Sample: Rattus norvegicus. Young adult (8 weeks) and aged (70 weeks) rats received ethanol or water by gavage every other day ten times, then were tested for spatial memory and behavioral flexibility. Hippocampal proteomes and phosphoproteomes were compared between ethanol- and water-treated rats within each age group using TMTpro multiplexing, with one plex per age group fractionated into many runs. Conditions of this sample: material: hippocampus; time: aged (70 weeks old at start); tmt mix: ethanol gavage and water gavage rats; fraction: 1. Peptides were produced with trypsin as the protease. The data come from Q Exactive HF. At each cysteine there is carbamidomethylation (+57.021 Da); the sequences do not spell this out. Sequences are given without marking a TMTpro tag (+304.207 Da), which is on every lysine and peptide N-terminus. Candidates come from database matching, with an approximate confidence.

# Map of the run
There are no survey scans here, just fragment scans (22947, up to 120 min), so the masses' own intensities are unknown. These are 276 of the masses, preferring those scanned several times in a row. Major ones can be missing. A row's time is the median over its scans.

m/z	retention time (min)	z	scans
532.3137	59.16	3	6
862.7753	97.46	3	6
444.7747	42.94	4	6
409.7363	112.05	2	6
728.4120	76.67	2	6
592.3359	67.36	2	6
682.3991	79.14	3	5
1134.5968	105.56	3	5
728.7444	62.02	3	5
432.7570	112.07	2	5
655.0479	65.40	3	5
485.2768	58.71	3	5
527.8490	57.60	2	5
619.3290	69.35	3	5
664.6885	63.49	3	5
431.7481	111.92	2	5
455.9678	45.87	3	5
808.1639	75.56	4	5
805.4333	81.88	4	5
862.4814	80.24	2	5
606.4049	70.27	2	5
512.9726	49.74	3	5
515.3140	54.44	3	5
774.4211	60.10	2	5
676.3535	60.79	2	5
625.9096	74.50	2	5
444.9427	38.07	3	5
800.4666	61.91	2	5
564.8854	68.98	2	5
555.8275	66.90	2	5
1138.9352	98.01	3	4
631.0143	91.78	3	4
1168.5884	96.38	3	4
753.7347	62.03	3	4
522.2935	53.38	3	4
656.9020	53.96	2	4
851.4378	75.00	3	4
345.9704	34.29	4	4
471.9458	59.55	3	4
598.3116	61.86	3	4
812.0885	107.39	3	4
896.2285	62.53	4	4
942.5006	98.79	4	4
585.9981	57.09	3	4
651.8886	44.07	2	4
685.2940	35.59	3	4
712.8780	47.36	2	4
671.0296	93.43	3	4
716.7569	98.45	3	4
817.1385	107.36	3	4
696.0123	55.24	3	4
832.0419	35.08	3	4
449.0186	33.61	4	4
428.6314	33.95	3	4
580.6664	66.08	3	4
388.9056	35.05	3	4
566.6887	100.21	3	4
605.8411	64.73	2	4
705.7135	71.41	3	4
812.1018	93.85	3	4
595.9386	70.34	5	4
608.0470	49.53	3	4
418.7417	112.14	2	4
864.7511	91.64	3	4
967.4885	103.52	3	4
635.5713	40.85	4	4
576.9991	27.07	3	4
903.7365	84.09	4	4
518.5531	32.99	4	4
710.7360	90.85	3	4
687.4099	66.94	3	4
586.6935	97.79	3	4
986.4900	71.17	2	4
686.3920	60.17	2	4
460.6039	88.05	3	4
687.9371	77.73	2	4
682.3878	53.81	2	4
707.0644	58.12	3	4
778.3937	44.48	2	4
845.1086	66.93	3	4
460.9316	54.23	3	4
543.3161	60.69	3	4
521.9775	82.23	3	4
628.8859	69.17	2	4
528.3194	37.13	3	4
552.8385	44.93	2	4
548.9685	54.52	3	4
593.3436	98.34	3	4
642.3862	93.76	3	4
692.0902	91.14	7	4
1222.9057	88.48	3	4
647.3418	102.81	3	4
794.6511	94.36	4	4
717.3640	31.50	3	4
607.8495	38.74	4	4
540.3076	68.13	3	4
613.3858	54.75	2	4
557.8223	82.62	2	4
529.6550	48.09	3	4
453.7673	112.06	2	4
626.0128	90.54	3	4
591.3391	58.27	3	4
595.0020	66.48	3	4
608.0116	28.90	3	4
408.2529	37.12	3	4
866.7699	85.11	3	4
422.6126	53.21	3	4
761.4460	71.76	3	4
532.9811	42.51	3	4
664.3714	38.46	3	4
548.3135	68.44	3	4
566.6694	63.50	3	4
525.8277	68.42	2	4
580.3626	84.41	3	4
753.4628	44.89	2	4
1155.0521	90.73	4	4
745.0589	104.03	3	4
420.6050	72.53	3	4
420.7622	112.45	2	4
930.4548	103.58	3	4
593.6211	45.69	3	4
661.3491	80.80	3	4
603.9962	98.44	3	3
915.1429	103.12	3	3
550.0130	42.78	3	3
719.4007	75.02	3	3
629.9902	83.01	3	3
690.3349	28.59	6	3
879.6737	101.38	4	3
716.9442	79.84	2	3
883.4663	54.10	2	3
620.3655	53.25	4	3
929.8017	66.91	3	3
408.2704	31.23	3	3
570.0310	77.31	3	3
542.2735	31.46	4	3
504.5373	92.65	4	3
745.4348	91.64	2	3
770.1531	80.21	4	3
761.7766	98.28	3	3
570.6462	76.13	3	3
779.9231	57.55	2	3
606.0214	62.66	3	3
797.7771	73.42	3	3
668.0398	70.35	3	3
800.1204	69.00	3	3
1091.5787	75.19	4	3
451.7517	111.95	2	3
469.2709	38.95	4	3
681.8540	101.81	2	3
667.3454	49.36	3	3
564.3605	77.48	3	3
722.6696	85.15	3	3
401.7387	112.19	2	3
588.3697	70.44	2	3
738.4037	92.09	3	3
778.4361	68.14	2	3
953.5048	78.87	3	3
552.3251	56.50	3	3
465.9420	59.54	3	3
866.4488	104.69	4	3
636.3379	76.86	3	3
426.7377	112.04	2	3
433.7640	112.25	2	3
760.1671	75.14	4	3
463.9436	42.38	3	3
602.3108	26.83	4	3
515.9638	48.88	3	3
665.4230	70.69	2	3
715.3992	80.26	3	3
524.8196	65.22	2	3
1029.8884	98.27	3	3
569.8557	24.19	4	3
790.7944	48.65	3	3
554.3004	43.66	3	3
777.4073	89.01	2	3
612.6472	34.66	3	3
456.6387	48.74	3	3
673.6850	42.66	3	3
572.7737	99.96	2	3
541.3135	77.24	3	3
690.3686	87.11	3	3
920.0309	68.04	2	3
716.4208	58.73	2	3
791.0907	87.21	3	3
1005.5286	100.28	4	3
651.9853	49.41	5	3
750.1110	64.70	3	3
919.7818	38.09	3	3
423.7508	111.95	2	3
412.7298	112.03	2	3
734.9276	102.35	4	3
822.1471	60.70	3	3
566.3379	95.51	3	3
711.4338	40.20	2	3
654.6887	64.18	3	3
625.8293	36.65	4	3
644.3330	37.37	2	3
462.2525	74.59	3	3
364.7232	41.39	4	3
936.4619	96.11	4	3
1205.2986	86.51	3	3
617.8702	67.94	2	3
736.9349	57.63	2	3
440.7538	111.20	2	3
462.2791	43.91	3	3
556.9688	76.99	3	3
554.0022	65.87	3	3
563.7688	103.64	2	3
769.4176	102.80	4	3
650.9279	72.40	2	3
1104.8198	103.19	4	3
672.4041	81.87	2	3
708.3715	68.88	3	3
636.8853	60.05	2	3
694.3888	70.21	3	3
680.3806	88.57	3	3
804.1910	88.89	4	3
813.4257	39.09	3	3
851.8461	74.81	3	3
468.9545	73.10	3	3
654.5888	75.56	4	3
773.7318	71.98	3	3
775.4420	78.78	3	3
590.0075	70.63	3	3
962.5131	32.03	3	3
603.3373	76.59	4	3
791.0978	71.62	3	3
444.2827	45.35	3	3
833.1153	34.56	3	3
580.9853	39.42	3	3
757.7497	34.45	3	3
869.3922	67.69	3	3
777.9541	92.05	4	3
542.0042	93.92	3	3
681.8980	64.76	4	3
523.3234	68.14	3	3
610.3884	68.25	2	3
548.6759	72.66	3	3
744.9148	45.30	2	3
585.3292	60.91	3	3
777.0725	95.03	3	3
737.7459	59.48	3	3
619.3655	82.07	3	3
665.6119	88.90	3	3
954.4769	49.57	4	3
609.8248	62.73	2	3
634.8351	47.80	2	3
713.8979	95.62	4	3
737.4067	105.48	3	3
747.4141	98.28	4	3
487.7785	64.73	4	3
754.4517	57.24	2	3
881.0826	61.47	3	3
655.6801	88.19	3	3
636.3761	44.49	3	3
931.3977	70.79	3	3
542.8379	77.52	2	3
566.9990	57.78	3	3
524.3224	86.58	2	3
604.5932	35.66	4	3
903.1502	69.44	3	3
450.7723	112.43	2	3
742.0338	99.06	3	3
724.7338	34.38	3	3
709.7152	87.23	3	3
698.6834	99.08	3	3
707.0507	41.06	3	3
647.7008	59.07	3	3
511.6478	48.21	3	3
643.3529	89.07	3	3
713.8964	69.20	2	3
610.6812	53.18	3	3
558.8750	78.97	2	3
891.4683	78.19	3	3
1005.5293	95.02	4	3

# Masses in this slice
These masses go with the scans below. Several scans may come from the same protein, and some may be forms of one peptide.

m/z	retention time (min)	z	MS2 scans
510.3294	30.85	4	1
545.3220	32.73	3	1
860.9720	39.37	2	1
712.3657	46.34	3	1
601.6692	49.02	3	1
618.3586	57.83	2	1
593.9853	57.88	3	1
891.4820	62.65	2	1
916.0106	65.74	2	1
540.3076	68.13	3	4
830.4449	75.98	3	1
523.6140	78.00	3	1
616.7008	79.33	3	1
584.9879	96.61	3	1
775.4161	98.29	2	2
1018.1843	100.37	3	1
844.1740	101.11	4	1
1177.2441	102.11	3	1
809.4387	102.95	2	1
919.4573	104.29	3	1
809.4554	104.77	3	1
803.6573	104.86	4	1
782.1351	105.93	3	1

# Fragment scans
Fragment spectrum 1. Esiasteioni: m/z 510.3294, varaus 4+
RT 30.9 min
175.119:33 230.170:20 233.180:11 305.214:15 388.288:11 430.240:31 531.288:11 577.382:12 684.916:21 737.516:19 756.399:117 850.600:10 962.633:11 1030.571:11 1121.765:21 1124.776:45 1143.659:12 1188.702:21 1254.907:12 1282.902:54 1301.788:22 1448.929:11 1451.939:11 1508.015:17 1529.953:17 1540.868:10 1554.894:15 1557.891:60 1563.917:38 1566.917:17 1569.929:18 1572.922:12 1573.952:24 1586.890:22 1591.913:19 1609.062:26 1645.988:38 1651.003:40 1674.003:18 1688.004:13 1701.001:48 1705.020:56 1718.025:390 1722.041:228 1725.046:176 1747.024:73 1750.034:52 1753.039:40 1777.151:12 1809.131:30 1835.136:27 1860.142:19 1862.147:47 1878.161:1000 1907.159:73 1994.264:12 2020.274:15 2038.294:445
Call: KIKPQTPASR - 90%
Protein: Peroxiredoxin-like 2A (Prxl2a, Q6AXX6)
Annotated peaks: 175.119 = y1, 305.214 = whole tag, 430.240 = y4, 531.288 = y5, 737.516 = b1, 756.399 = y7, 850.600 = b2, 1188.702 = y8, 1254.907 = a3, 1282.902 = b3, 1301.788 = y9, 1508.015 = b5, 1609.062 = b6, 1777.151 = b8, 2038.294 = prec

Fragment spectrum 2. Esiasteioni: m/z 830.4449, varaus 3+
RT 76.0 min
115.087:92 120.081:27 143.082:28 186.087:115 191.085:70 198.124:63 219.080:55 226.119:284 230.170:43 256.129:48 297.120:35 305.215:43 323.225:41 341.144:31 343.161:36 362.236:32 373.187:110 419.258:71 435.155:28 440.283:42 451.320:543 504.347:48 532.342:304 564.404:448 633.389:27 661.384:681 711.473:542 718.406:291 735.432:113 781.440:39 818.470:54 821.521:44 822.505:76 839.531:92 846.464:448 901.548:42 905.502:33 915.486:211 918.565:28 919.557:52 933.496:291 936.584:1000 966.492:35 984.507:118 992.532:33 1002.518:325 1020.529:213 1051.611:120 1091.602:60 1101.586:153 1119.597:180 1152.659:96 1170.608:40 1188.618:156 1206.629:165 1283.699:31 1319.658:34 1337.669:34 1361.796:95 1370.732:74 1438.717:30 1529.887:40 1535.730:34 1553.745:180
Call: GGLEGQSSVSMTDPQFLK - 99%
Protein: Leucine-rich repeat-containing protein 7 (Lrrc7, P70587)
Annotated peaks: 120.081 = immonium F, 186.087 = GQ internal, 191.085 = SM-CO internal, 198.124 = PQ-CO internal, 219.080 = SM internal, 226.119 = PQ internal, 305.215 = whole tag, 341.144 = DPQ internal, 362.236 = b1, 373.187 = PQF internal, 419.258 = b2, 435.155 = SMTD internal, 451.320 = y1, 504.347 = a3, 532.342 = b3, 564.404 = y2, 633.389 = a4, 661.384 = b4, 711.473 = y3, 718.406 = b5, 818.470 = a6, 821.521 = y4-H2O, 822.505 = y4-NH3, 839.531 = y4, 846.464 = b6, 905.502 = a7, 915.486 = b7-H2O, 919.557 = y5-NH3, 933.496 = b7, 936.584 = y5, 992.532 = a8, 1002.518 = b8-H2O, 1020.529 = b8, 1051.611 = y6, 1091.602 = a9, 1101.586 = b9-H2O, 1119.597 = b9, 1152.659 = y7, 1188.618 = b10-H2O, 1206.629 = b10, 1283.699 = y8, 1319.658 = b11-H2O, 1337.669 = b11, 1370.732 = y9, 1438.717 = b12, 1535.730 = b13-H2O, 1553.745 = b13

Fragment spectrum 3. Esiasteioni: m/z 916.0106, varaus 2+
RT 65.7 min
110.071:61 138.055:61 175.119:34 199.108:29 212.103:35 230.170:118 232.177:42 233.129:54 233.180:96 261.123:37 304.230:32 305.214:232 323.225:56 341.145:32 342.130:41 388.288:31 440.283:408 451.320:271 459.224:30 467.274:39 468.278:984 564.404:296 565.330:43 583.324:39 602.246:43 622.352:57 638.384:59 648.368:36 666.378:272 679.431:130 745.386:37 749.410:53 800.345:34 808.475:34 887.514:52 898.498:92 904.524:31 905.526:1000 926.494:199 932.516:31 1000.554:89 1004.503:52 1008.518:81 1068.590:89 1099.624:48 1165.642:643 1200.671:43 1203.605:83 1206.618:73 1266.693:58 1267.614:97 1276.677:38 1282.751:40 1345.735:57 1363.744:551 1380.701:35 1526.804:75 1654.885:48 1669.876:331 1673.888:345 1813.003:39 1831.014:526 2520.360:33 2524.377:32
Call: YPTPYPEDLK - 99%
Protein: Leucine-rich repeat-containing protein 7 (Lrrc7, P70587)
Annotated peaks: 199.108 = PT internal, 233.129 = PY-CO internal, 261.123 = PY internal, 305.214 = whole tag, 342.130 = PED internal, 440.283 = a1, 451.320 = y1, 459.224 = PTPY internal, 468.278 = b1, 564.404 = y2, 565.330 = b2, 583.324 = y7^2+, 602.246 = PYPED internal, 638.384 = a3, 648.368 = b3-H2O, 666.378 = b3, 679.431 = y3, 808.475 = y4, 887.514 = y5-H2O, 898.498 = a5, 905.526 = y5, 926.494 = b5, 1068.590 = y6, 1165.642 = y7, 1266.693 = y8, 1267.614 = b8, 1345.735 = y9-H2O, 1363.744 = y9, 1380.701 = b9, 1831.014 = prec

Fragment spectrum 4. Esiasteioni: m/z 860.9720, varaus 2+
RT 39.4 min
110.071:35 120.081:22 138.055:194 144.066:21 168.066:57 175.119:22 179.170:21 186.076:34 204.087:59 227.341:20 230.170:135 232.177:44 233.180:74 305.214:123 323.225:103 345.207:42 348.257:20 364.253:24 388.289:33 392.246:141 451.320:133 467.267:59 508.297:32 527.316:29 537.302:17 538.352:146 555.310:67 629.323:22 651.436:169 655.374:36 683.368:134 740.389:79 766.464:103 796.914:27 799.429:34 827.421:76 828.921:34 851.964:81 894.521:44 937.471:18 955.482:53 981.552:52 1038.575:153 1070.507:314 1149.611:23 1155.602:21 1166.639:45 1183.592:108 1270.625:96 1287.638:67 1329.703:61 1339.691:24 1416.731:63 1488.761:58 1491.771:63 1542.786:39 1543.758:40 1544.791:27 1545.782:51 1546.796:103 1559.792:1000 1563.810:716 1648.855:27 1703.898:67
Call: SYQGSQDLSK - 99%
Protein: Dehydrogenase/reductase 13 (Dhrs13, A0ABK0LED0)
Annotated peaks: 305.214 = whole tag, 364.253 = a1, 392.246 = b1, 451.320 = y1, 527.316 = a2, 537.302 = b2-H2O, 538.352 = y2, 555.310 = b2, 651.436 = y3, 655.374 = a3, 683.368 = b3, 740.389 = b4, 766.464 = y4, 799.429 = a5, 827.421 = b5, 851.964 = prec-H2O^2+, 894.521 = y5, 937.471 = b6-H2O, 955.482 = b6, 981.552 = y6, 1038.575 = y7, 1070.507 = b7, 1149.611 = y8-NH3, 1155.602 = a8, 1166.639 = y8, 1183.592 = b8, 1270.625 = b9, 1329.703 = y9

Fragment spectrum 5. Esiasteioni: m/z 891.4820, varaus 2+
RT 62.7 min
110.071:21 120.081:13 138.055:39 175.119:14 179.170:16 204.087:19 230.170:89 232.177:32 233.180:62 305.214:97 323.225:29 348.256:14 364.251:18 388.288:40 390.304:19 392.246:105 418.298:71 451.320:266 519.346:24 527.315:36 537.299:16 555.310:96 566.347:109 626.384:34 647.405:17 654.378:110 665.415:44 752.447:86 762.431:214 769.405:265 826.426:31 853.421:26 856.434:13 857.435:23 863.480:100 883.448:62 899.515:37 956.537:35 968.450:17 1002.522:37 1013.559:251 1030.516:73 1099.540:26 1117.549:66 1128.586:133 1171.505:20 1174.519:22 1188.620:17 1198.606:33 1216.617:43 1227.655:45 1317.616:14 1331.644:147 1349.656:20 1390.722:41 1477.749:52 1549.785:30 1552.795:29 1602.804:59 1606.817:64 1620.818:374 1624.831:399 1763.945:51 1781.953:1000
Call: SYVN(+0.98)GGFSVDK - 99%
Protein: Excitatory amino acid transporter 3 (Slc1a1, P51907)
Annotated peaks: 120.081 = immonium F, 305.214 = whole tag, 364.251 = a1, 392.246 = b1, 451.320 = y1, 527.315 = a2, 537.299 = b2-H2O, 555.310 = b2, 566.347 = y2, 626.384 = a3, 647.405 = y3-H2O, 654.378 = b3, 665.415 = y3, 752.447 = y4, 769.405 = b4, 826.426 = b5, 883.448 = b6, 899.515 = y5, 956.537 = y6, 1002.522 = a7, 1013.559 = y7, 1030.516 = b7, 1099.540 = b8-H2O, 1117.549 = b8, 1128.586 = y8, 1188.620 = a9, 1198.606 = b9-H2O, 1216.617 = b9, 1227.655 = y9, 1331.644 = b10, 1390.722 = y10, 1781.953 = prec

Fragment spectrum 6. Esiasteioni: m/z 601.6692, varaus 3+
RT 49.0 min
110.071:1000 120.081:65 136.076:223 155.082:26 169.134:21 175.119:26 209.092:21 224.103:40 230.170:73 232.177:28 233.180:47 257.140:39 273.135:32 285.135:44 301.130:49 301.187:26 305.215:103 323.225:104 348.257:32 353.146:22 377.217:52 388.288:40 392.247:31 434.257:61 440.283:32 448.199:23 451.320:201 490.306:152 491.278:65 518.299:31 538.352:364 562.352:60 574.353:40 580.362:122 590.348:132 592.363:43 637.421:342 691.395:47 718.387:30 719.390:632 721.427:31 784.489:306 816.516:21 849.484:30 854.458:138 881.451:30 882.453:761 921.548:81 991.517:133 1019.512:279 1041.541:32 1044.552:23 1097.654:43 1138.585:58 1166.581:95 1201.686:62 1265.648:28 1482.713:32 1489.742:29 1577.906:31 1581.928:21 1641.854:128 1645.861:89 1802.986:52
Call: EGVEYHFVSK - 99%
Protein: MAGUK p55 subfamily member 3 (Mpp3, O88954)
Annotated peaks: 110.071 = immonium H, 120.081 = immonium F, 136.076 = immonium Y, 257.140 = HF-CO internal, 273.135 = YH-CO internal, 285.135 = HF internal, 301.130 = YH internal, 305.215 = whole tag, 434.257 = b1, 448.199 = YHF internal, 451.320 = y1, 491.278 = b2, 538.352 = y2, 562.352 = a3, 590.348 = b3, 637.421 = y3, 691.395 = a4, 719.390 = b4, 784.489 = y4, 854.458 = a5, 882.453 = b5, 921.548 = y5, 991.517 = a6, 1019.512 = b6, 1138.585 = a7, 1166.581 = b7, 1265.648 = b8, 1802.986 = prec

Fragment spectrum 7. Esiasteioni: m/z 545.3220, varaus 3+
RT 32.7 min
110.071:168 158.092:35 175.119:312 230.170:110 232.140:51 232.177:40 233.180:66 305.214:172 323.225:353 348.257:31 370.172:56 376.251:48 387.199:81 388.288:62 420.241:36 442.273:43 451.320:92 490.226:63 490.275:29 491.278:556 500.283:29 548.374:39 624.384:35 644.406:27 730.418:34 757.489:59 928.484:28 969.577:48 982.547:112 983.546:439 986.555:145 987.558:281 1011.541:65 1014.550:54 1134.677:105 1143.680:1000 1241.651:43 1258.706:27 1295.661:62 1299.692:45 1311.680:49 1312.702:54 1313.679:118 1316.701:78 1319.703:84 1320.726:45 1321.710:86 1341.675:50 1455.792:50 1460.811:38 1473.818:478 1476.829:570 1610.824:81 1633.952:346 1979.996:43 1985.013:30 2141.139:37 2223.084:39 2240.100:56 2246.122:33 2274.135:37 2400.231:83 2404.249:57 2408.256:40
Call: ADPNKIPDR - 98%
Protein: BAR/IMD domain-containing adapter protein 2 (Baiap2, Q6GMN2)
Annotated peaks: 158.092 = y1-NH3, 175.119 = y1, 305.214 = whole tag, 348.257 = a1, 370.172 = y3-NH3, 376.251 = b1, 387.199 = y3, 420.241 = y8^3+, 491.278 = b2, 500.283 = y4, 624.384 = b6^2+, 644.406 = PNK internal, 730.418 = b8^2+, 757.489 = PNKI internal, 1134.677 = b5, 1143.680 = y7, 1258.706 = y8, 1633.952 = prec

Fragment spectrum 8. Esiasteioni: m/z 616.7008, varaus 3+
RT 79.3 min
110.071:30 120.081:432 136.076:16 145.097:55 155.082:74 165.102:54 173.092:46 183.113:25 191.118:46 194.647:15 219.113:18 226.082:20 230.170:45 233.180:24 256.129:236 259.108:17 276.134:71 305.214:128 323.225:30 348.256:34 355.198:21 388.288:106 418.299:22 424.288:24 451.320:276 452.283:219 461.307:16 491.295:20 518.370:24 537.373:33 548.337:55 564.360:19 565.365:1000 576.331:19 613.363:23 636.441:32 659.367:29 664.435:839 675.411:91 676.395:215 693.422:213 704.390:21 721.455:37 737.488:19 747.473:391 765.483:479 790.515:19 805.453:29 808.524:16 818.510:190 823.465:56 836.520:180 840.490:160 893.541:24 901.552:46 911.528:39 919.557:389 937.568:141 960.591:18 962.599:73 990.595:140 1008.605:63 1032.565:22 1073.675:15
Call: FIVTATAFQNK - 99%
Protein: Rho guanine nucleotide exchange factor 10 (Arhgef10, A6IWD5)
Annotated peaks: 120.081 = immonium F, 145.097 = TA-CO internal, 155.082 = TA-H2O internal, 173.092 = TA internal, 191.118 = AF-CO internal, 219.113 = AF internal, 276.134 = FQ internal, 305.214 = whole tag, 424.288 = a1, 451.320 = y1, 452.283 = b1, 537.373 = a2, 548.337 = y2-NH3, 565.365 = b2, 636.441 = a3, 664.435 = b3, 675.411 = y3-H2O, 676.395 = y3-NH3, 693.422 = y3, 737.488 = a4, 747.473 = b4-H2O, 765.483 = b4, 808.524 = a5, 818.510 = b5-H2O, 823.465 = y4-NH3, 836.520 = b5, 840.490 = y4, 911.528 = y5, 919.557 = b6-H2O, 937.568 = b6, 990.595 = b7-H2O, 1008.605 = b7

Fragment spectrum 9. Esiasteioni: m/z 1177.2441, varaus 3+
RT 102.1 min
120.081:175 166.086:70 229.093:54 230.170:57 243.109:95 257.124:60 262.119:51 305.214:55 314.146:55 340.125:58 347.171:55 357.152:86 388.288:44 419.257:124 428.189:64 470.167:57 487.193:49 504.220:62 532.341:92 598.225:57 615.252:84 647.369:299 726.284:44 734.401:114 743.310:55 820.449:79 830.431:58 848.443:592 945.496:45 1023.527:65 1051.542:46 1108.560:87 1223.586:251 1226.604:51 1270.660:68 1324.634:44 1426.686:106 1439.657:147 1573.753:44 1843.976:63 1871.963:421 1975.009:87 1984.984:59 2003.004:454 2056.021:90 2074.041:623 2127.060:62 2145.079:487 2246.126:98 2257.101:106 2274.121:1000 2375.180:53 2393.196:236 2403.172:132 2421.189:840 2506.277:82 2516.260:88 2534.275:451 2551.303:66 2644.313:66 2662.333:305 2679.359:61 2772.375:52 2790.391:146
Call: NIDSNPYDTDKMAAEFIQQFNNQAF - 99%
Protein: a variant or close relative of Vesicle-fusing ATPase (Nsf, Q9QUL6)
Annotated peaks: 120.081 = immonium F, 166.086 = y1, 229.093 = NN internal, 243.109 = NQ internal, 257.124 = QQ internal, 262.119 = FN internal, 305.214 = whole tag, 314.146 = NQA internal, 347.171 = y3-H2O, 357.152 = NNQ internal, 419.257 = b1, 428.189 = NNQA internal, 504.220 = QFNN internal, 532.341 = b2, 647.369 = b3, 734.401 = b4, 820.449 = a5, 830.431 = b5-H2O, 848.443 = b5, 945.496 = b6, 1108.560 = b7, 1223.586 = b8, 1324.634 = b9, 1439.657 = b10, 1843.976 = a11, 1871.963 = b11, 1975.009 = a12, 1984.984 = b12-H2O, 2003.004 = b12, 2056.021 = b13-H2O, 2074.041 = b13, 2127.060 = b14-H2O, 2145.079 = b14, 2246.126 = a15, 2257.101 = b15-NH3, 2274.121 = b15, 2393.196 = a16, 2403.172 = b16-H2O, 2421.189 = b16, 2506.277 = a17, 2516.260 = b17-H2O, 2534.275 = b17, 2644.313 = b18-H2O, 2662.333 = b18, 2772.375 = b19-H2O, 2790.391 = b19

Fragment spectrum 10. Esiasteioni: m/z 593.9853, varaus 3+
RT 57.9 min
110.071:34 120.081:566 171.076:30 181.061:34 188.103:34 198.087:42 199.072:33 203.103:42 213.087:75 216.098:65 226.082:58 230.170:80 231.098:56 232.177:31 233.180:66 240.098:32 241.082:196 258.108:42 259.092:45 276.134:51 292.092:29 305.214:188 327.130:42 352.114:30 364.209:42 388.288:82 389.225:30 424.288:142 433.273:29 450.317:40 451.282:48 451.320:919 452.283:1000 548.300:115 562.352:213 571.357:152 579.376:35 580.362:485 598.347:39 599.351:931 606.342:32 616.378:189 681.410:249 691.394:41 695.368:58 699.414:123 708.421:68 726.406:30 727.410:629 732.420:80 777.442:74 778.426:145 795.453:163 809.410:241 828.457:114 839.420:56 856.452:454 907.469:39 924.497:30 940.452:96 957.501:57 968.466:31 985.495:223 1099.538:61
Call: FFQEENTEK - 99%
Protein: 26S proteasome non-ATPase regulatory subunit 12 (Psmd12, Q5XIC6)
Annotated peaks: 120.081 = immonium F, 188.103 = NT-CO internal, 198.087 = NT-H2O internal, 203.103 = TE-CO internal, 213.087 = TE-H2O internal, 216.098 = NT internal, 231.098 = TE internal, 240.098 = QE-H2O internal, 241.082 = EE-H2O internal, 258.108 = QE internal, 259.092 = EE internal, 276.134 = FQ internal, 305.214 = whole tag, 389.225 = y4-H2O^2+, 424.288 = a1, 451.320 = y1, 452.283 = b1, 562.352 = y2-H2O, 571.357 = a2, 580.362 = y2, 599.351 = b2, 681.410 = y3, 699.414 = a3, 727.410 = b3, 777.442 = y4-H2O, 778.426 = y4-NH3, 795.453 = y4, 828.457 = a4, 839.420 = b4-NH3, 856.452 = b4, 907.469 = y5-NH3, 924.497 = y5, 957.501 = a5, 968.466 = b5-NH3, 985.495 = b5, 1099.538 = b6

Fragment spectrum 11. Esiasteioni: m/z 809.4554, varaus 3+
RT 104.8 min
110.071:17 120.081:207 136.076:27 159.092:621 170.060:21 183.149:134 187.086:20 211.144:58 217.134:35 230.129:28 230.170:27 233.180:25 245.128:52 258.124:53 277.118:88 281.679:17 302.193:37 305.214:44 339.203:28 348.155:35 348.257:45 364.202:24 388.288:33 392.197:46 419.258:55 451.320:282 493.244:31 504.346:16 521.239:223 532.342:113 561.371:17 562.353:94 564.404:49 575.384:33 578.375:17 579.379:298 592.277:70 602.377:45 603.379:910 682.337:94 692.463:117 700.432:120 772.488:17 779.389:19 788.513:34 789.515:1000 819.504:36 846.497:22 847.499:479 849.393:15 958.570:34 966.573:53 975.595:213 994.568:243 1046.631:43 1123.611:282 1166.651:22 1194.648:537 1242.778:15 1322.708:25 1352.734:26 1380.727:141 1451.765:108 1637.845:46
Call: NLAPFFEAWAWPIQK - 99%
Protein: TRPM8 channel-associated factor 1 (Tcaf1, D3Z8A4)
Annotated peaks: 120.081 = immonium F, 159.092 = immonium W, 183.149 = PI-CO internal, 211.144 = PI internal, 217.134 = PF-CO internal, 230.129 = AW-CO internal, 245.128 = PF internal, 258.124 = AW internal, 277.118 = FE internal, 281.679 = y2-NH3^2+, 305.214 = whole tag, 339.203 = PIQ internal, 348.155 = FEA internal, 392.197 = PFF internal, 419.258 = b1, 451.320 = y1, 504.346 = a2, 521.239 = PFFE internal, 532.342 = b2, 561.371 = y2-H2O, 562.353 = y2-NH3, 575.384 = a3, 579.379 = y2, 592.277 = PFFEA internal, 603.379 = b3, 692.463 = y3, 700.432 = b4, 772.488 = y4-NH3, 789.515 = y4, 819.504 = a5, 847.499 = b5, 958.570 = y5-NH3, 966.573 = a6, 975.595 = y5, 994.568 = b6, 1046.631 = y6, 1123.611 = b7, 1166.651 = a8, 1194.648 = b8, 1352.734 = a9, 1380.727 = b9, 1451.765 = b10, 1637.845 = b11

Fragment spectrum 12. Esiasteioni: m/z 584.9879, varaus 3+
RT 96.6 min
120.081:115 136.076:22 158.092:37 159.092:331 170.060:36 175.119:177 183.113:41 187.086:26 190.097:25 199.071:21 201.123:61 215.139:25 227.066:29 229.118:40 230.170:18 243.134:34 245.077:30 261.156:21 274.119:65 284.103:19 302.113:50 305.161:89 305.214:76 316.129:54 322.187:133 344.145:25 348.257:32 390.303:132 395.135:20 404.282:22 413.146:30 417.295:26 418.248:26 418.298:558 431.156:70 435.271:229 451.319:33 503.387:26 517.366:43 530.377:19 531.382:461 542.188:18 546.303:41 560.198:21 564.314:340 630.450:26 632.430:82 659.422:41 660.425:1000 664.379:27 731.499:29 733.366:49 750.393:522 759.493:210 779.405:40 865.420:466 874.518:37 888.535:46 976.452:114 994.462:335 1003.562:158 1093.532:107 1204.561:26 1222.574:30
Call: IIEVEDWEIFR - 99%
Protein: Excitatory amino acid transporter 3 (Slc1a1, P51907)
Annotated peaks: 120.081 = immonium F, 158.092 = y1-NH3, 159.092 = immonium W, 175.119 = y1, 201.123 = EV-CO internal, 215.139 = IE-CO internal, 227.066 = ED-H2O internal, 229.118 = EV internal, 243.134 = IE internal, 245.077 = ED internal, 274.119 = DW-CO internal, 302.113 = DW internal, 305.161 = y2-NH3, 305.214 = whole tag, 316.129 = WE internal, 322.187 = y2, 344.145 = VED internal, 390.303 = a1, 413.146 = EDW-H2O internal, 418.248 = y3-NH3, 418.298 = b1, 431.156 = EDW internal, 435.271 = y3, 503.387 = a2, 531.382 = b2, 546.303 = y4-H2O, 560.198 = EDWE internal, 564.314 = y4, 632.430 = a3, 660.425 = b3, 731.499 = a4, 733.366 = y5-NH3, 750.393 = y5, 759.493 = b4, 865.420 = y6, 888.535 = b5, 976.452 = y7-H2O, 994.462 = y7, 1003.562 = b6, 1093.532 = y8, 1204.561 = y9-H2O, 1222.574 = y9

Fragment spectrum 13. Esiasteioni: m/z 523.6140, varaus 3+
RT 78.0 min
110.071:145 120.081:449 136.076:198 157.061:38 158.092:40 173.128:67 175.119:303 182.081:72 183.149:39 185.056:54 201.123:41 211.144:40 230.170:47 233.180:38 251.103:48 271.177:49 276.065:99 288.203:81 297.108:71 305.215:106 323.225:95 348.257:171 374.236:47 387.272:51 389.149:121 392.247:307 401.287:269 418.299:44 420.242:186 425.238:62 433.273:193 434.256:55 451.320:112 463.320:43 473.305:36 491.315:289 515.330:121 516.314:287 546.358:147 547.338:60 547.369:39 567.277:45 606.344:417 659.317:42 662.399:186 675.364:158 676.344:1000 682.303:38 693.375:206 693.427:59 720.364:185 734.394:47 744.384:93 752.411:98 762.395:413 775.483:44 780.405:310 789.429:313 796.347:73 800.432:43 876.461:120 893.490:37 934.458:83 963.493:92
Call: SVDSSLCDLLR - 99%
Protein: Rho guanine nucleotide exchange factor 10 (Arhgef10, A6IWD5)
Annotated peaks: 158.092 = y1-NH3, 173.128 = SL-CO internal, 175.119 = y1, 201.123 = SL internal, 271.177 = y2-NH3, 276.065 = CD internal, 288.203 = y2, 305.215 = whole tag, 389.149 = LCD internal, 392.247 = b1, 401.287 = y3, 463.320 = a2, 473.305 = b2-H2O, 491.315 = b2, 516.314 = y4, 606.344 = b3, 659.317 = y5-NH3, 675.364 = b4-H2O, 676.344 = y5, 693.375 = b4, 752.411 = a5, 762.395 = b5-H2O, 780.405 = b5, 789.429 = y6, 876.461 = y7, 893.490 = b6, 963.493 = y8

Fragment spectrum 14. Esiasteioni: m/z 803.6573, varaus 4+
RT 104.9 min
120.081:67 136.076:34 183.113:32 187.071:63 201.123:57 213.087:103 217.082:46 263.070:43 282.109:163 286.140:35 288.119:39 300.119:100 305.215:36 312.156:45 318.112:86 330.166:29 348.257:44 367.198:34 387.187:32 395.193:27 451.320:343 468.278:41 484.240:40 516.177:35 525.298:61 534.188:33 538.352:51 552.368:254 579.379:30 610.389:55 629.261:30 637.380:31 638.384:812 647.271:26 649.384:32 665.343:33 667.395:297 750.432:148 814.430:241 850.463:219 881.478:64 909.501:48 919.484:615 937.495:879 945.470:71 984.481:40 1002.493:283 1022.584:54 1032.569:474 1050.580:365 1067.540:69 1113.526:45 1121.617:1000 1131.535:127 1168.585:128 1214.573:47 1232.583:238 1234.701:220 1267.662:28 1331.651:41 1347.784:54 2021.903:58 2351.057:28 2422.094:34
Call: YGLPDSLAILSEMGEVTEGMM(+15.99)DTK - 98%
Protein: PAT complex subunit CCDC47 (Ccdc47, Q5U2X6)
Annotated peaks: 136.076 = immonium Y, 183.113 = SL-H2O internal, 187.071 = GE internal, 201.123 = SL internal, 213.087 = PD internal, 217.082 = SE internal, 263.070 = M(+15.99)D internal, 282.109 = PDS-H2O internal, 286.140 = GEV internal, 288.119 = TEG internal, 300.119 = PDS internal, 305.215 = whole tag, 312.156 = LSE-H2O internal, 318.112 = EMG internal, 330.166 = LSE internal, 387.187 = DSLA internal, 451.320 = y1, 468.278 = b1, 484.240 = PDSLA internal, 525.298 = b2, 552.368 = y2, 610.389 = a3, 638.384 = b3, 649.384 = y3-H2O, 667.395 = y3, 750.432 = y4-CH4SO, 814.430 = y4, 850.463 = b5, 881.478 = y5-CH4SO, 909.501 = a6, 919.484 = b6-H2O, 937.495 = b6, 945.470 = y5, 984.481 = y6-H2O, 1002.493 = y6, 1022.584 = a7, 1032.569 = b7-H2O, 1050.580 = b7, 1067.540 = y7-CH4SO, 1113.526 = y7-H2O, 1121.617 = b8, 1131.535 = y7, 1168.585 = y8-CH4SO, 1214.573 = y8-H2O, 1232.583 = y8, 1234.701 = b9, 1331.651 = y9, 1347.784 = b10

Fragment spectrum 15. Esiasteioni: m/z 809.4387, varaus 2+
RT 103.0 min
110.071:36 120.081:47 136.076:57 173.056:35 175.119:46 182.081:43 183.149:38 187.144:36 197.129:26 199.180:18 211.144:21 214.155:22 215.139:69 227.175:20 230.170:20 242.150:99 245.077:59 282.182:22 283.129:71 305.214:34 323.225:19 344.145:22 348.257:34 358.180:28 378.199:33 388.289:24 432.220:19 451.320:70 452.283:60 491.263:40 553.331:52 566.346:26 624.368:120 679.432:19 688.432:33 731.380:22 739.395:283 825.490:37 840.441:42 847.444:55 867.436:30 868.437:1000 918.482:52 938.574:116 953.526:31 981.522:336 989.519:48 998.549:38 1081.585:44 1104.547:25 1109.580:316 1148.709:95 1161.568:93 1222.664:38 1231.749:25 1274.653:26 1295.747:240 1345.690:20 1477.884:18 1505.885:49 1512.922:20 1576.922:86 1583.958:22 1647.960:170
Call: FTADELQILTY - 50%; alternatively FTADELQLLTY - 50%
Protein: Protein argonaute-1 (Ago1, A0A8I5Y871)
Annotated peaks, taking the likeliest candidate: 120.081 = immonium F, 136.076 = immonium Y, 182.081 = y1, 187.144 = LT-CO internal, 197.129 = LT-H2O internal, 199.180 = IL-CO internal, 214.155 = LQ-CO internal, 215.139 = LT internal, 227.175 = IL internal, 242.150 = LQ internal, 245.077 = DE internal, 283.129 = y2, 305.214 = whole tag, 378.199 = y3-H2O, 452.283 = b1, 553.331 = b2, 624.368 = b3, 739.395 = b4, 840.441 = a5, 868.437 = b5, 953.526 = a6, 981.522 = b6, 1081.585 = a7, 1109.580 = b7, 1222.664 = b8

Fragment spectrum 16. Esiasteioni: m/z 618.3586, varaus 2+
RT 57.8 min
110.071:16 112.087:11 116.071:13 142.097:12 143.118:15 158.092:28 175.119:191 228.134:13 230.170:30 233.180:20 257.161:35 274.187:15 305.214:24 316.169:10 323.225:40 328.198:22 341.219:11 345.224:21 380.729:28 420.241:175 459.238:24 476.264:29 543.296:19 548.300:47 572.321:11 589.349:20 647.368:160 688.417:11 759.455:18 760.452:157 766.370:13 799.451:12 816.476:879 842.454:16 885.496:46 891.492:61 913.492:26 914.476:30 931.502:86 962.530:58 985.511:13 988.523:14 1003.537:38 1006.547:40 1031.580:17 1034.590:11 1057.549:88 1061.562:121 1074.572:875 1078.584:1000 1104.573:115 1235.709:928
Call: N(+0.98)GAVIMAVR - 99%
Protein: Peroxiredoxin-like 2A (Prxl2a, Q6AXX6)
Annotated peaks: 112.087 = immonium R-NH3, 158.092 = y1-NH3, 175.119 = y1, 228.134 = GAV internal, 257.161 = y2-NH3, 274.187 = y2, 305.214 = whole tag, 316.169 = IMA internal, 328.198 = y3-NH3, 341.219 = GAVI internal, 345.224 = y3, 420.241 = b1, 459.238 = y4-NH3, 476.264 = y4, 548.300 = b3, 572.321 = y5-NH3, 589.349 = y5, 647.368 = b4, 688.417 = y6, 759.455 = y7, 760.452 = b5, 799.451 = y8-NH3, 816.476 = y8, 891.492 = b6, 962.530 = b7, 1235.709 = prec

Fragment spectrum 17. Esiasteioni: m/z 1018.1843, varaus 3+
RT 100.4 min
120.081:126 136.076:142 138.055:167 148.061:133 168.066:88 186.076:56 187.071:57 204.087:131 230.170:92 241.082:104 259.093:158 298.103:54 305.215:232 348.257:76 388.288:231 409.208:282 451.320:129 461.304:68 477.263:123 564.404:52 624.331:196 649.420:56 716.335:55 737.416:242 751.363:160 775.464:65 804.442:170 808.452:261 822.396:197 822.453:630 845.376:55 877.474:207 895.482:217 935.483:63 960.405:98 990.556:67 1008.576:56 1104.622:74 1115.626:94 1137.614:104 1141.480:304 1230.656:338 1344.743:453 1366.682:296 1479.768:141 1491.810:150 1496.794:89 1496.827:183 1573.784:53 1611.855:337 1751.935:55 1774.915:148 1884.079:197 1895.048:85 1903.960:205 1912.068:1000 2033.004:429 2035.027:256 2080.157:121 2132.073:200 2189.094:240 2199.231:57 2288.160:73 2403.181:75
Call: GDFLASLENDIKPAFGTNQEDY - 99%
Protein: Vesicle-fusing ATPase (Nsf, Q9QUL6)
Annotated peaks: 120.081 = immonium F, 136.076 = immonium Y, 305.215 = whole tag, 477.263 = b2, 624.331 = b3, 737.416 = b4, 775.464 = NDIK internal, 808.452 = b5, 877.474 = b6-H2O, 895.482 = b6, 990.556 = b7-H2O, 1008.576 = b7, 1137.614 = b8, 1141.480 = y10, 1366.682 = b10, 1479.768 = b11, 1573.784 = y11, 1884.079 = a12, 1895.048 = b12-NH3, 1912.068 = b12, 2080.157 = b14

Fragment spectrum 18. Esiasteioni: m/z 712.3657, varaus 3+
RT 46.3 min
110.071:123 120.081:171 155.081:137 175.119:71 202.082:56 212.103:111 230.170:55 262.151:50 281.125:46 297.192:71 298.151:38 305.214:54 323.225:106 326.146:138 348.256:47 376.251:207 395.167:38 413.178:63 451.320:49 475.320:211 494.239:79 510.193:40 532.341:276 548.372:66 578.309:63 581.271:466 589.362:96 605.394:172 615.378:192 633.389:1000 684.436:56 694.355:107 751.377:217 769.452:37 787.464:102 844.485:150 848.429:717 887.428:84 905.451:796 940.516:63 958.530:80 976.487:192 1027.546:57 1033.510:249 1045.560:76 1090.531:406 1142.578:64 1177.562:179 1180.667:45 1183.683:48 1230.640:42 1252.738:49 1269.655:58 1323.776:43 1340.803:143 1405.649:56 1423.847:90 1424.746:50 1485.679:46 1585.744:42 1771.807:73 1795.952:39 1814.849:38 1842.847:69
Call: AVGTPGGNSGGAGPGISTMSR - 99%
Protein: Protein PRRC2A (Prrc2a, Q6MG48)
Annotated peaks: 155.081 = PG internal, 175.119 = y1, 202.082 = NS internal, 212.103 = PGG internal, 262.151 = y2, 305.214 = whole tag, 326.146 = PGGN internal, 348.256 = a1, 376.251 = b1, 413.178 = PGGNS internal, 475.320 = b2, 494.239 = y4, 532.341 = b3, 581.271 = y5, 605.394 = a4, 615.378 = b4-H2O, 633.389 = b4, 694.355 = y6, 751.377 = y7, 769.452 = b6-H2O, 787.464 = b6, 844.485 = b7, 848.429 = y8, 905.451 = y9, 940.516 = b8-H2O, 958.530 = b8, 976.487 = y10, 1027.546 = b9-H2O, 1033.510 = y11, 1045.560 = b9, 1090.531 = y12, 1142.578 = b11-NH3, 1177.562 = y13, 1230.640 = b12, 1269.655 = b13-H2O, 1405.649 = y16, 1485.679 = y17-NH3, 1585.744 = y18-H2O

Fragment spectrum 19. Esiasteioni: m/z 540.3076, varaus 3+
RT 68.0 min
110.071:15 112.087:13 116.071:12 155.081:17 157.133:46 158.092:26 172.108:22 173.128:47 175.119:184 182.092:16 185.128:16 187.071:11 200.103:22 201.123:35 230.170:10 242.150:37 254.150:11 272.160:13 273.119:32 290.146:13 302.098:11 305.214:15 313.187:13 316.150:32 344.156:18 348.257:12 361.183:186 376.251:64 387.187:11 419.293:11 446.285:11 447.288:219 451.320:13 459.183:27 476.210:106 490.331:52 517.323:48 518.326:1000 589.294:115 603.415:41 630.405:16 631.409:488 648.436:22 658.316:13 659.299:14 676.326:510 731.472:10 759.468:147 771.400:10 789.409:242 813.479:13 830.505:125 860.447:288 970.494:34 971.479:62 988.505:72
Call: AAAIQAISLDADR - 99%
Protein: Semaphorin-7A (Sema7a, A6J4Y5)
Annotated peaks: 112.087 = immonium R-NH3, 157.133 = AI-CO internal, 158.092 = y1-NH3, 172.108 = QA-CO internal, 173.128 = IS-CO internal, 175.119 = y1, 185.128 = AI internal, 187.071 = DA internal, 200.103 = QA internal, 201.123 = IS internal, 242.150 = IQ internal, 254.150 = AIS-H2O internal, 272.160 = AIS internal, 273.119 = y2-NH3, 290.146 = y2, 302.098 = DAD internal, 305.214 = whole tag, 313.187 = AIQ internal, 316.150 = SLD internal, 344.156 = y3-NH3, 348.257 = a1, 361.183 = y3, 376.251 = b1, 387.187 = SLDA internal, 419.293 = a2, 447.288 = b2, 459.183 = y4-NH3, 476.210 = y4, 490.331 = a3, 518.326 = b3, 589.294 = y5, 603.415 = a4, 631.409 = b4, 658.316 = y6-H2O, 659.299 = y6-NH3, 676.326 = y6, 731.472 = a5, 759.468 = b5, 771.400 = y7-H2O, 789.409 = y7, 813.479 = b6-NH3, 830.505 = b6, 860.447 = y8, 970.494 = y9-H2O, 971.479 = y9-NH3, 988.505 = y9

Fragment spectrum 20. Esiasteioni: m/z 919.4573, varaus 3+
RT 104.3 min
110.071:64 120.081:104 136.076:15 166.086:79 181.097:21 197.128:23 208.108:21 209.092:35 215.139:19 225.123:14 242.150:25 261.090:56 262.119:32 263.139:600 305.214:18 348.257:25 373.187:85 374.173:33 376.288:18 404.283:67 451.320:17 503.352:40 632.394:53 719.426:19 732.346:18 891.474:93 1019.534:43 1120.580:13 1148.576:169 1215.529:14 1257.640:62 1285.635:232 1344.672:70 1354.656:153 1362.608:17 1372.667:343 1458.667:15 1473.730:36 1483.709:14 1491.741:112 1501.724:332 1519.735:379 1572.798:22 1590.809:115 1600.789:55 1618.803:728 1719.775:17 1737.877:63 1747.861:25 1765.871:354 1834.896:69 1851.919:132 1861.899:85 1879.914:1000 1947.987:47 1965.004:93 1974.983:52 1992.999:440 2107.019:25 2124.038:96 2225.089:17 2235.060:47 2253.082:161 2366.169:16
Call: VVESGDQEHSFVFNIMEIQPF - 99%
Protein: Semaphorin-7A (Sema7a, A6J4Y5)
Annotated peaks: 110.071 = immonium H, 120.081 = immonium F, 166.086 = y1, 242.150 = IQ internal, 261.090 = ME internal, 262.119 = FN internal, 263.139 = y2, 305.214 = whole tag, 373.187 = y3-H2O, 374.173 = y3-NH3, 376.288 = a1, 404.283 = b1, 503.352 = b2, 632.394 = b3, 719.426 = b4, 891.474 = b6, 1019.534 = b7, 1120.580 = a8, 1148.576 = b8, 1257.640 = a9, 1285.635 = b9, 1344.672 = a10, 1354.656 = b10-H2O, 1372.667 = b10, 1491.741 = a11, 1501.724 = b11-H2O, 1519.735 = b11, 1590.809 = a12, 1600.789 = b12-H2O, 1618.803 = b12, 1737.877 = a13, 1747.861 = b13-H2O, 1765.871 = b13, 1851.919 = a14, 1861.899 = b14-H2O, 1879.914 = b14, 1965.004 = a15, 1974.983 = b15-H2O, 1992.999 = b15, 2107.019 = b16-NH3, 2124.038 = b16, 2225.089 = a17, 2235.060 = b17-H2O, 2253.082 = b17, 2366.169 = b18

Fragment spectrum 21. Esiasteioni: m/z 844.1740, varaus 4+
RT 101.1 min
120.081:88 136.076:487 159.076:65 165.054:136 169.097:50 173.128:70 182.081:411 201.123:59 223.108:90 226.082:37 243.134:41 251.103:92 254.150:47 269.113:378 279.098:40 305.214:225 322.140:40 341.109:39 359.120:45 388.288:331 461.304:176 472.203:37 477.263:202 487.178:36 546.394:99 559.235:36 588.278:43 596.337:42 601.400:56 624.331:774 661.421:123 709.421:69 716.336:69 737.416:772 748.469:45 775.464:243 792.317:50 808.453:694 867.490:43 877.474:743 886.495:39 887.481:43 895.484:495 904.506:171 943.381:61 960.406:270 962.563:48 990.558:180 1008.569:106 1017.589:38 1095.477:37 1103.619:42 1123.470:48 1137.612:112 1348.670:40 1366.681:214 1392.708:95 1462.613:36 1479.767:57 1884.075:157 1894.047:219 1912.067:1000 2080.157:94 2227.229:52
Compared with scan 17, the neutral mass is about 321.14 Da heavier. Recurring here: scan 17's b5, b6, b7, b8, b10, b11, b12 and b14. Moved by the same mass: that scan's y10 to 1462.613 (y13 here).
Call: GDFLASLENDIKPAFGTNQEDYASY - 99%
Protein: Vesicle-fusing ATPase (Nsf, Q9QUL6)
Annotated peaks: 120.081 = immonium F, 136.076 = immonium Y, 159.076 = AS internal, 169.097 = PA internal, 173.128 = SL-CO internal, 182.081 = y1, 201.123 = SL internal, 243.134 = LE internal, 251.103 = y2-H2O, 269.113 = y2, 279.098 = DY internal, 305.214 = whole tag, 322.140 = y3-H2O, 341.109 = END-H2O internal, 359.120 = END internal, 472.203 = LEND internal, 477.263 = b2, 487.178 = NQED internal, 546.394 = IK internal, 588.278 = PAFGTN internal, 596.337 = a3, 601.400 = KPA internal, 624.331 = b3, 661.421 = DIK internal, 709.421 = a4, 737.416 = b4, 748.469 = KPAF internal, 775.464 = NDIK internal, 808.453 = b5, 867.490 = a6, 877.474 = b6-H2O, 895.484 = b6, 990.558 = b7-H2O, 1008.569 = b7, 1137.612 = b8, 1348.670 = b10-H2O, 1366.681 = b10, 1462.613 = y13, 1479.767 = b11, 1884.075 = a12, 1894.047 = b12-H2O, 1912.067 = b12, 2080.157 = b14, 2227.229 = b15

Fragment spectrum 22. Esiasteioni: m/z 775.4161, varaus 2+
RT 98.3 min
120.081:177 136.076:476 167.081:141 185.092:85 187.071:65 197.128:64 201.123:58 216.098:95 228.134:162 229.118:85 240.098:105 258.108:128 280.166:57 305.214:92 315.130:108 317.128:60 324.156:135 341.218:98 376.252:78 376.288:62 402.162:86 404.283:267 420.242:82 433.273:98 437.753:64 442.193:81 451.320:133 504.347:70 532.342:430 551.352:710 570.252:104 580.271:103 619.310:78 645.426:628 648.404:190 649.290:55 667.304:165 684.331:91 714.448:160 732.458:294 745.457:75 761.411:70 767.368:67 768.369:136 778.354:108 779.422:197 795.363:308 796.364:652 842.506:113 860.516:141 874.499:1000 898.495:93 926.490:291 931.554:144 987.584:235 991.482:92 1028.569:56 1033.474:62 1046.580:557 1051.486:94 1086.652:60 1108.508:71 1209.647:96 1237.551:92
Call: VFPPEIVEQMG - 99%
Protein: Vesicle-fusing ATPase (Nsf, Q9QUL6)
Annotated peaks: 120.081 = immonium F, 305.214 = whole tag, 317.128 = y3-H2O, 324.156 = PPE internal, 376.288 = a1, 404.283 = b1, 551.352 = b2, 648.404 = b3, 745.457 = b4, 874.499 = b5, 987.584 = b6, 1086.652 = b7

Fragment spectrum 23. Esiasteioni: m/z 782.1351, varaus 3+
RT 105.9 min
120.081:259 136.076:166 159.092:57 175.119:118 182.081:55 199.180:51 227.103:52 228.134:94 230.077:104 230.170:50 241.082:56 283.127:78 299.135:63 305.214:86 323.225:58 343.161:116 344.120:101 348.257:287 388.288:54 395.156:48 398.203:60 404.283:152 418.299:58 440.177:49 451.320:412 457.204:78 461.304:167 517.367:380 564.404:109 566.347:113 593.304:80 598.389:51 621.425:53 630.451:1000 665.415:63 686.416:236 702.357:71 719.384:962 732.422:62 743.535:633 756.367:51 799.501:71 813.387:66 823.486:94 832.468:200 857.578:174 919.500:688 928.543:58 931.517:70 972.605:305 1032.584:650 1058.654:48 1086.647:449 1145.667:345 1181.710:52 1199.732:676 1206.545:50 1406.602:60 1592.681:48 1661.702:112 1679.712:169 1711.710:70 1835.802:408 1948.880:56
Call: VLILNDNLLLSLPSNVFR - 99%
Protein: SLIT and NTRK-like family, member 2 (Slitrk2, D3ZK41)
Annotated peaks: 120.081 = immonium F, 175.119 = y1, 228.134 = LN internal, 230.077 = ND internal, 299.135 = PSN internal, 305.214 = whole tag, 343.161 = LND internal, 344.120 = NDN internal, 398.203 = PSNV internal, 404.283 = b1, 457.204 = LNDN internal, 517.367 = b2, 630.451 = b3, 702.357 = y6-NH3, 719.384 = y6, 743.535 = b4, 832.468 = y7, 857.578 = b5, 919.500 = y8, 972.605 = b6, 1032.584 = y9, 1058.654 = a7, 1086.647 = b7, 1145.667 = y10, 1181.710 = b8-H2O, 1199.732 = b8

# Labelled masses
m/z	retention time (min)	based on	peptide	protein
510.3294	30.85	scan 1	KIKPQTPASR	Prxl2a
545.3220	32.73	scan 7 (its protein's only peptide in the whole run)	ADPNKIPDR	Baiap2 (rests on one peptide)
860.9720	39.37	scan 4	SYQGSQDLSK	Dhrs13
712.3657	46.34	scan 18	AVGTPGGNSGGAGPGISTMSR	Prrc2a
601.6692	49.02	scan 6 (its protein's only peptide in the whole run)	EGVEYHFVSK	Mpp3 (rests on one peptide)
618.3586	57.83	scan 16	N(+0.98)GAVIMAVR	Prxl2a
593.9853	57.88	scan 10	FFQEENTEK	Psmd12
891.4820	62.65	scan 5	SYVN(+0.98)GGFSVDK	Slc1a1
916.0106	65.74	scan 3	YPTPYPEDLK	Lrrc7
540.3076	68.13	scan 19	AAAIQAISLDADR	Sema7a
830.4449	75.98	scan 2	GGLEGQSSVSMTDPQFLK	Lrrc7
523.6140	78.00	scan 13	SVDSSLCDLLR	Arhgef10
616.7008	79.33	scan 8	FIVTATAFQNK	Arhgef10
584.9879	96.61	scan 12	IIEVEDWEIFR	Slc1a1
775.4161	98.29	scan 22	VFPPEIVEQMG	Nsf
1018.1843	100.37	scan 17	GDFLASLENDIKPAFGTNQEDY	Nsf
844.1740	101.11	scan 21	GDFLASLENDIKPAFGTNQEDYASY	Nsf
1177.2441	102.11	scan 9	NIDSNPYDTDKMAAEFIQQFNNQAF	a variant or close relative of Nsf
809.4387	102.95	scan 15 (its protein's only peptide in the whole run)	FTADELQILTY (I or L uncertain)	Ago1 (rests on one peptide)
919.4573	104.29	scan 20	VVESGDQEHSFVFNIMEIQPF	Sema7a
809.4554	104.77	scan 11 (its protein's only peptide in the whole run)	NLAPFFEAWAWPIQK	Tcaf1 (rests on one peptide)
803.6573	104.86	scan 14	YGLPDSLAILSEMGEVTEGMM(+15.99)DTK	Ccdc47
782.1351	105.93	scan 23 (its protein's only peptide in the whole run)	VLILNDNLLLSLPSNVFR	Slitrk2 (rests on one peptide)

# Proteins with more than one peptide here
- Scans 1 and 16: 2 peptides of Peroxiredoxin-like 2A (Prxl2a, Q6AXX6). These scans cover residues 73-81 and 218-227 of its 229 residues.
- Scans 2 and 3: 2 peptides of Leucine-rich repeat-containing protein 7 (Lrrc7, P70587). These scans cover residues 568-577 and 1150-1167 of its 1490 residues.
- Scans 5 and 12: 2 peptides of Excitatory amino acid transporter 3 (Slc1a1, P51907). These scans cover residues 269-279 and 501-511 of its 523 residues.
- Scans 8 and 13: 2 peptides of Rho guanine nucleotide exchange factor 10 (Arhgef10, A6IWD5). These scans cover residues 1222-1232 and 1304-1314 of its 1373 residues.
- Scans 9, 17, 21 and 22: 4 peptides of Vesicle-fusing ATPase (Nsf, Q9QUL6) or of its close relatives.
- Scans 19 and 20: 2 peptides of Semaphorin-7A (Sema7a, A6J4Y5). These scans cover residues 437-457 and 460-472 of its 666 residues.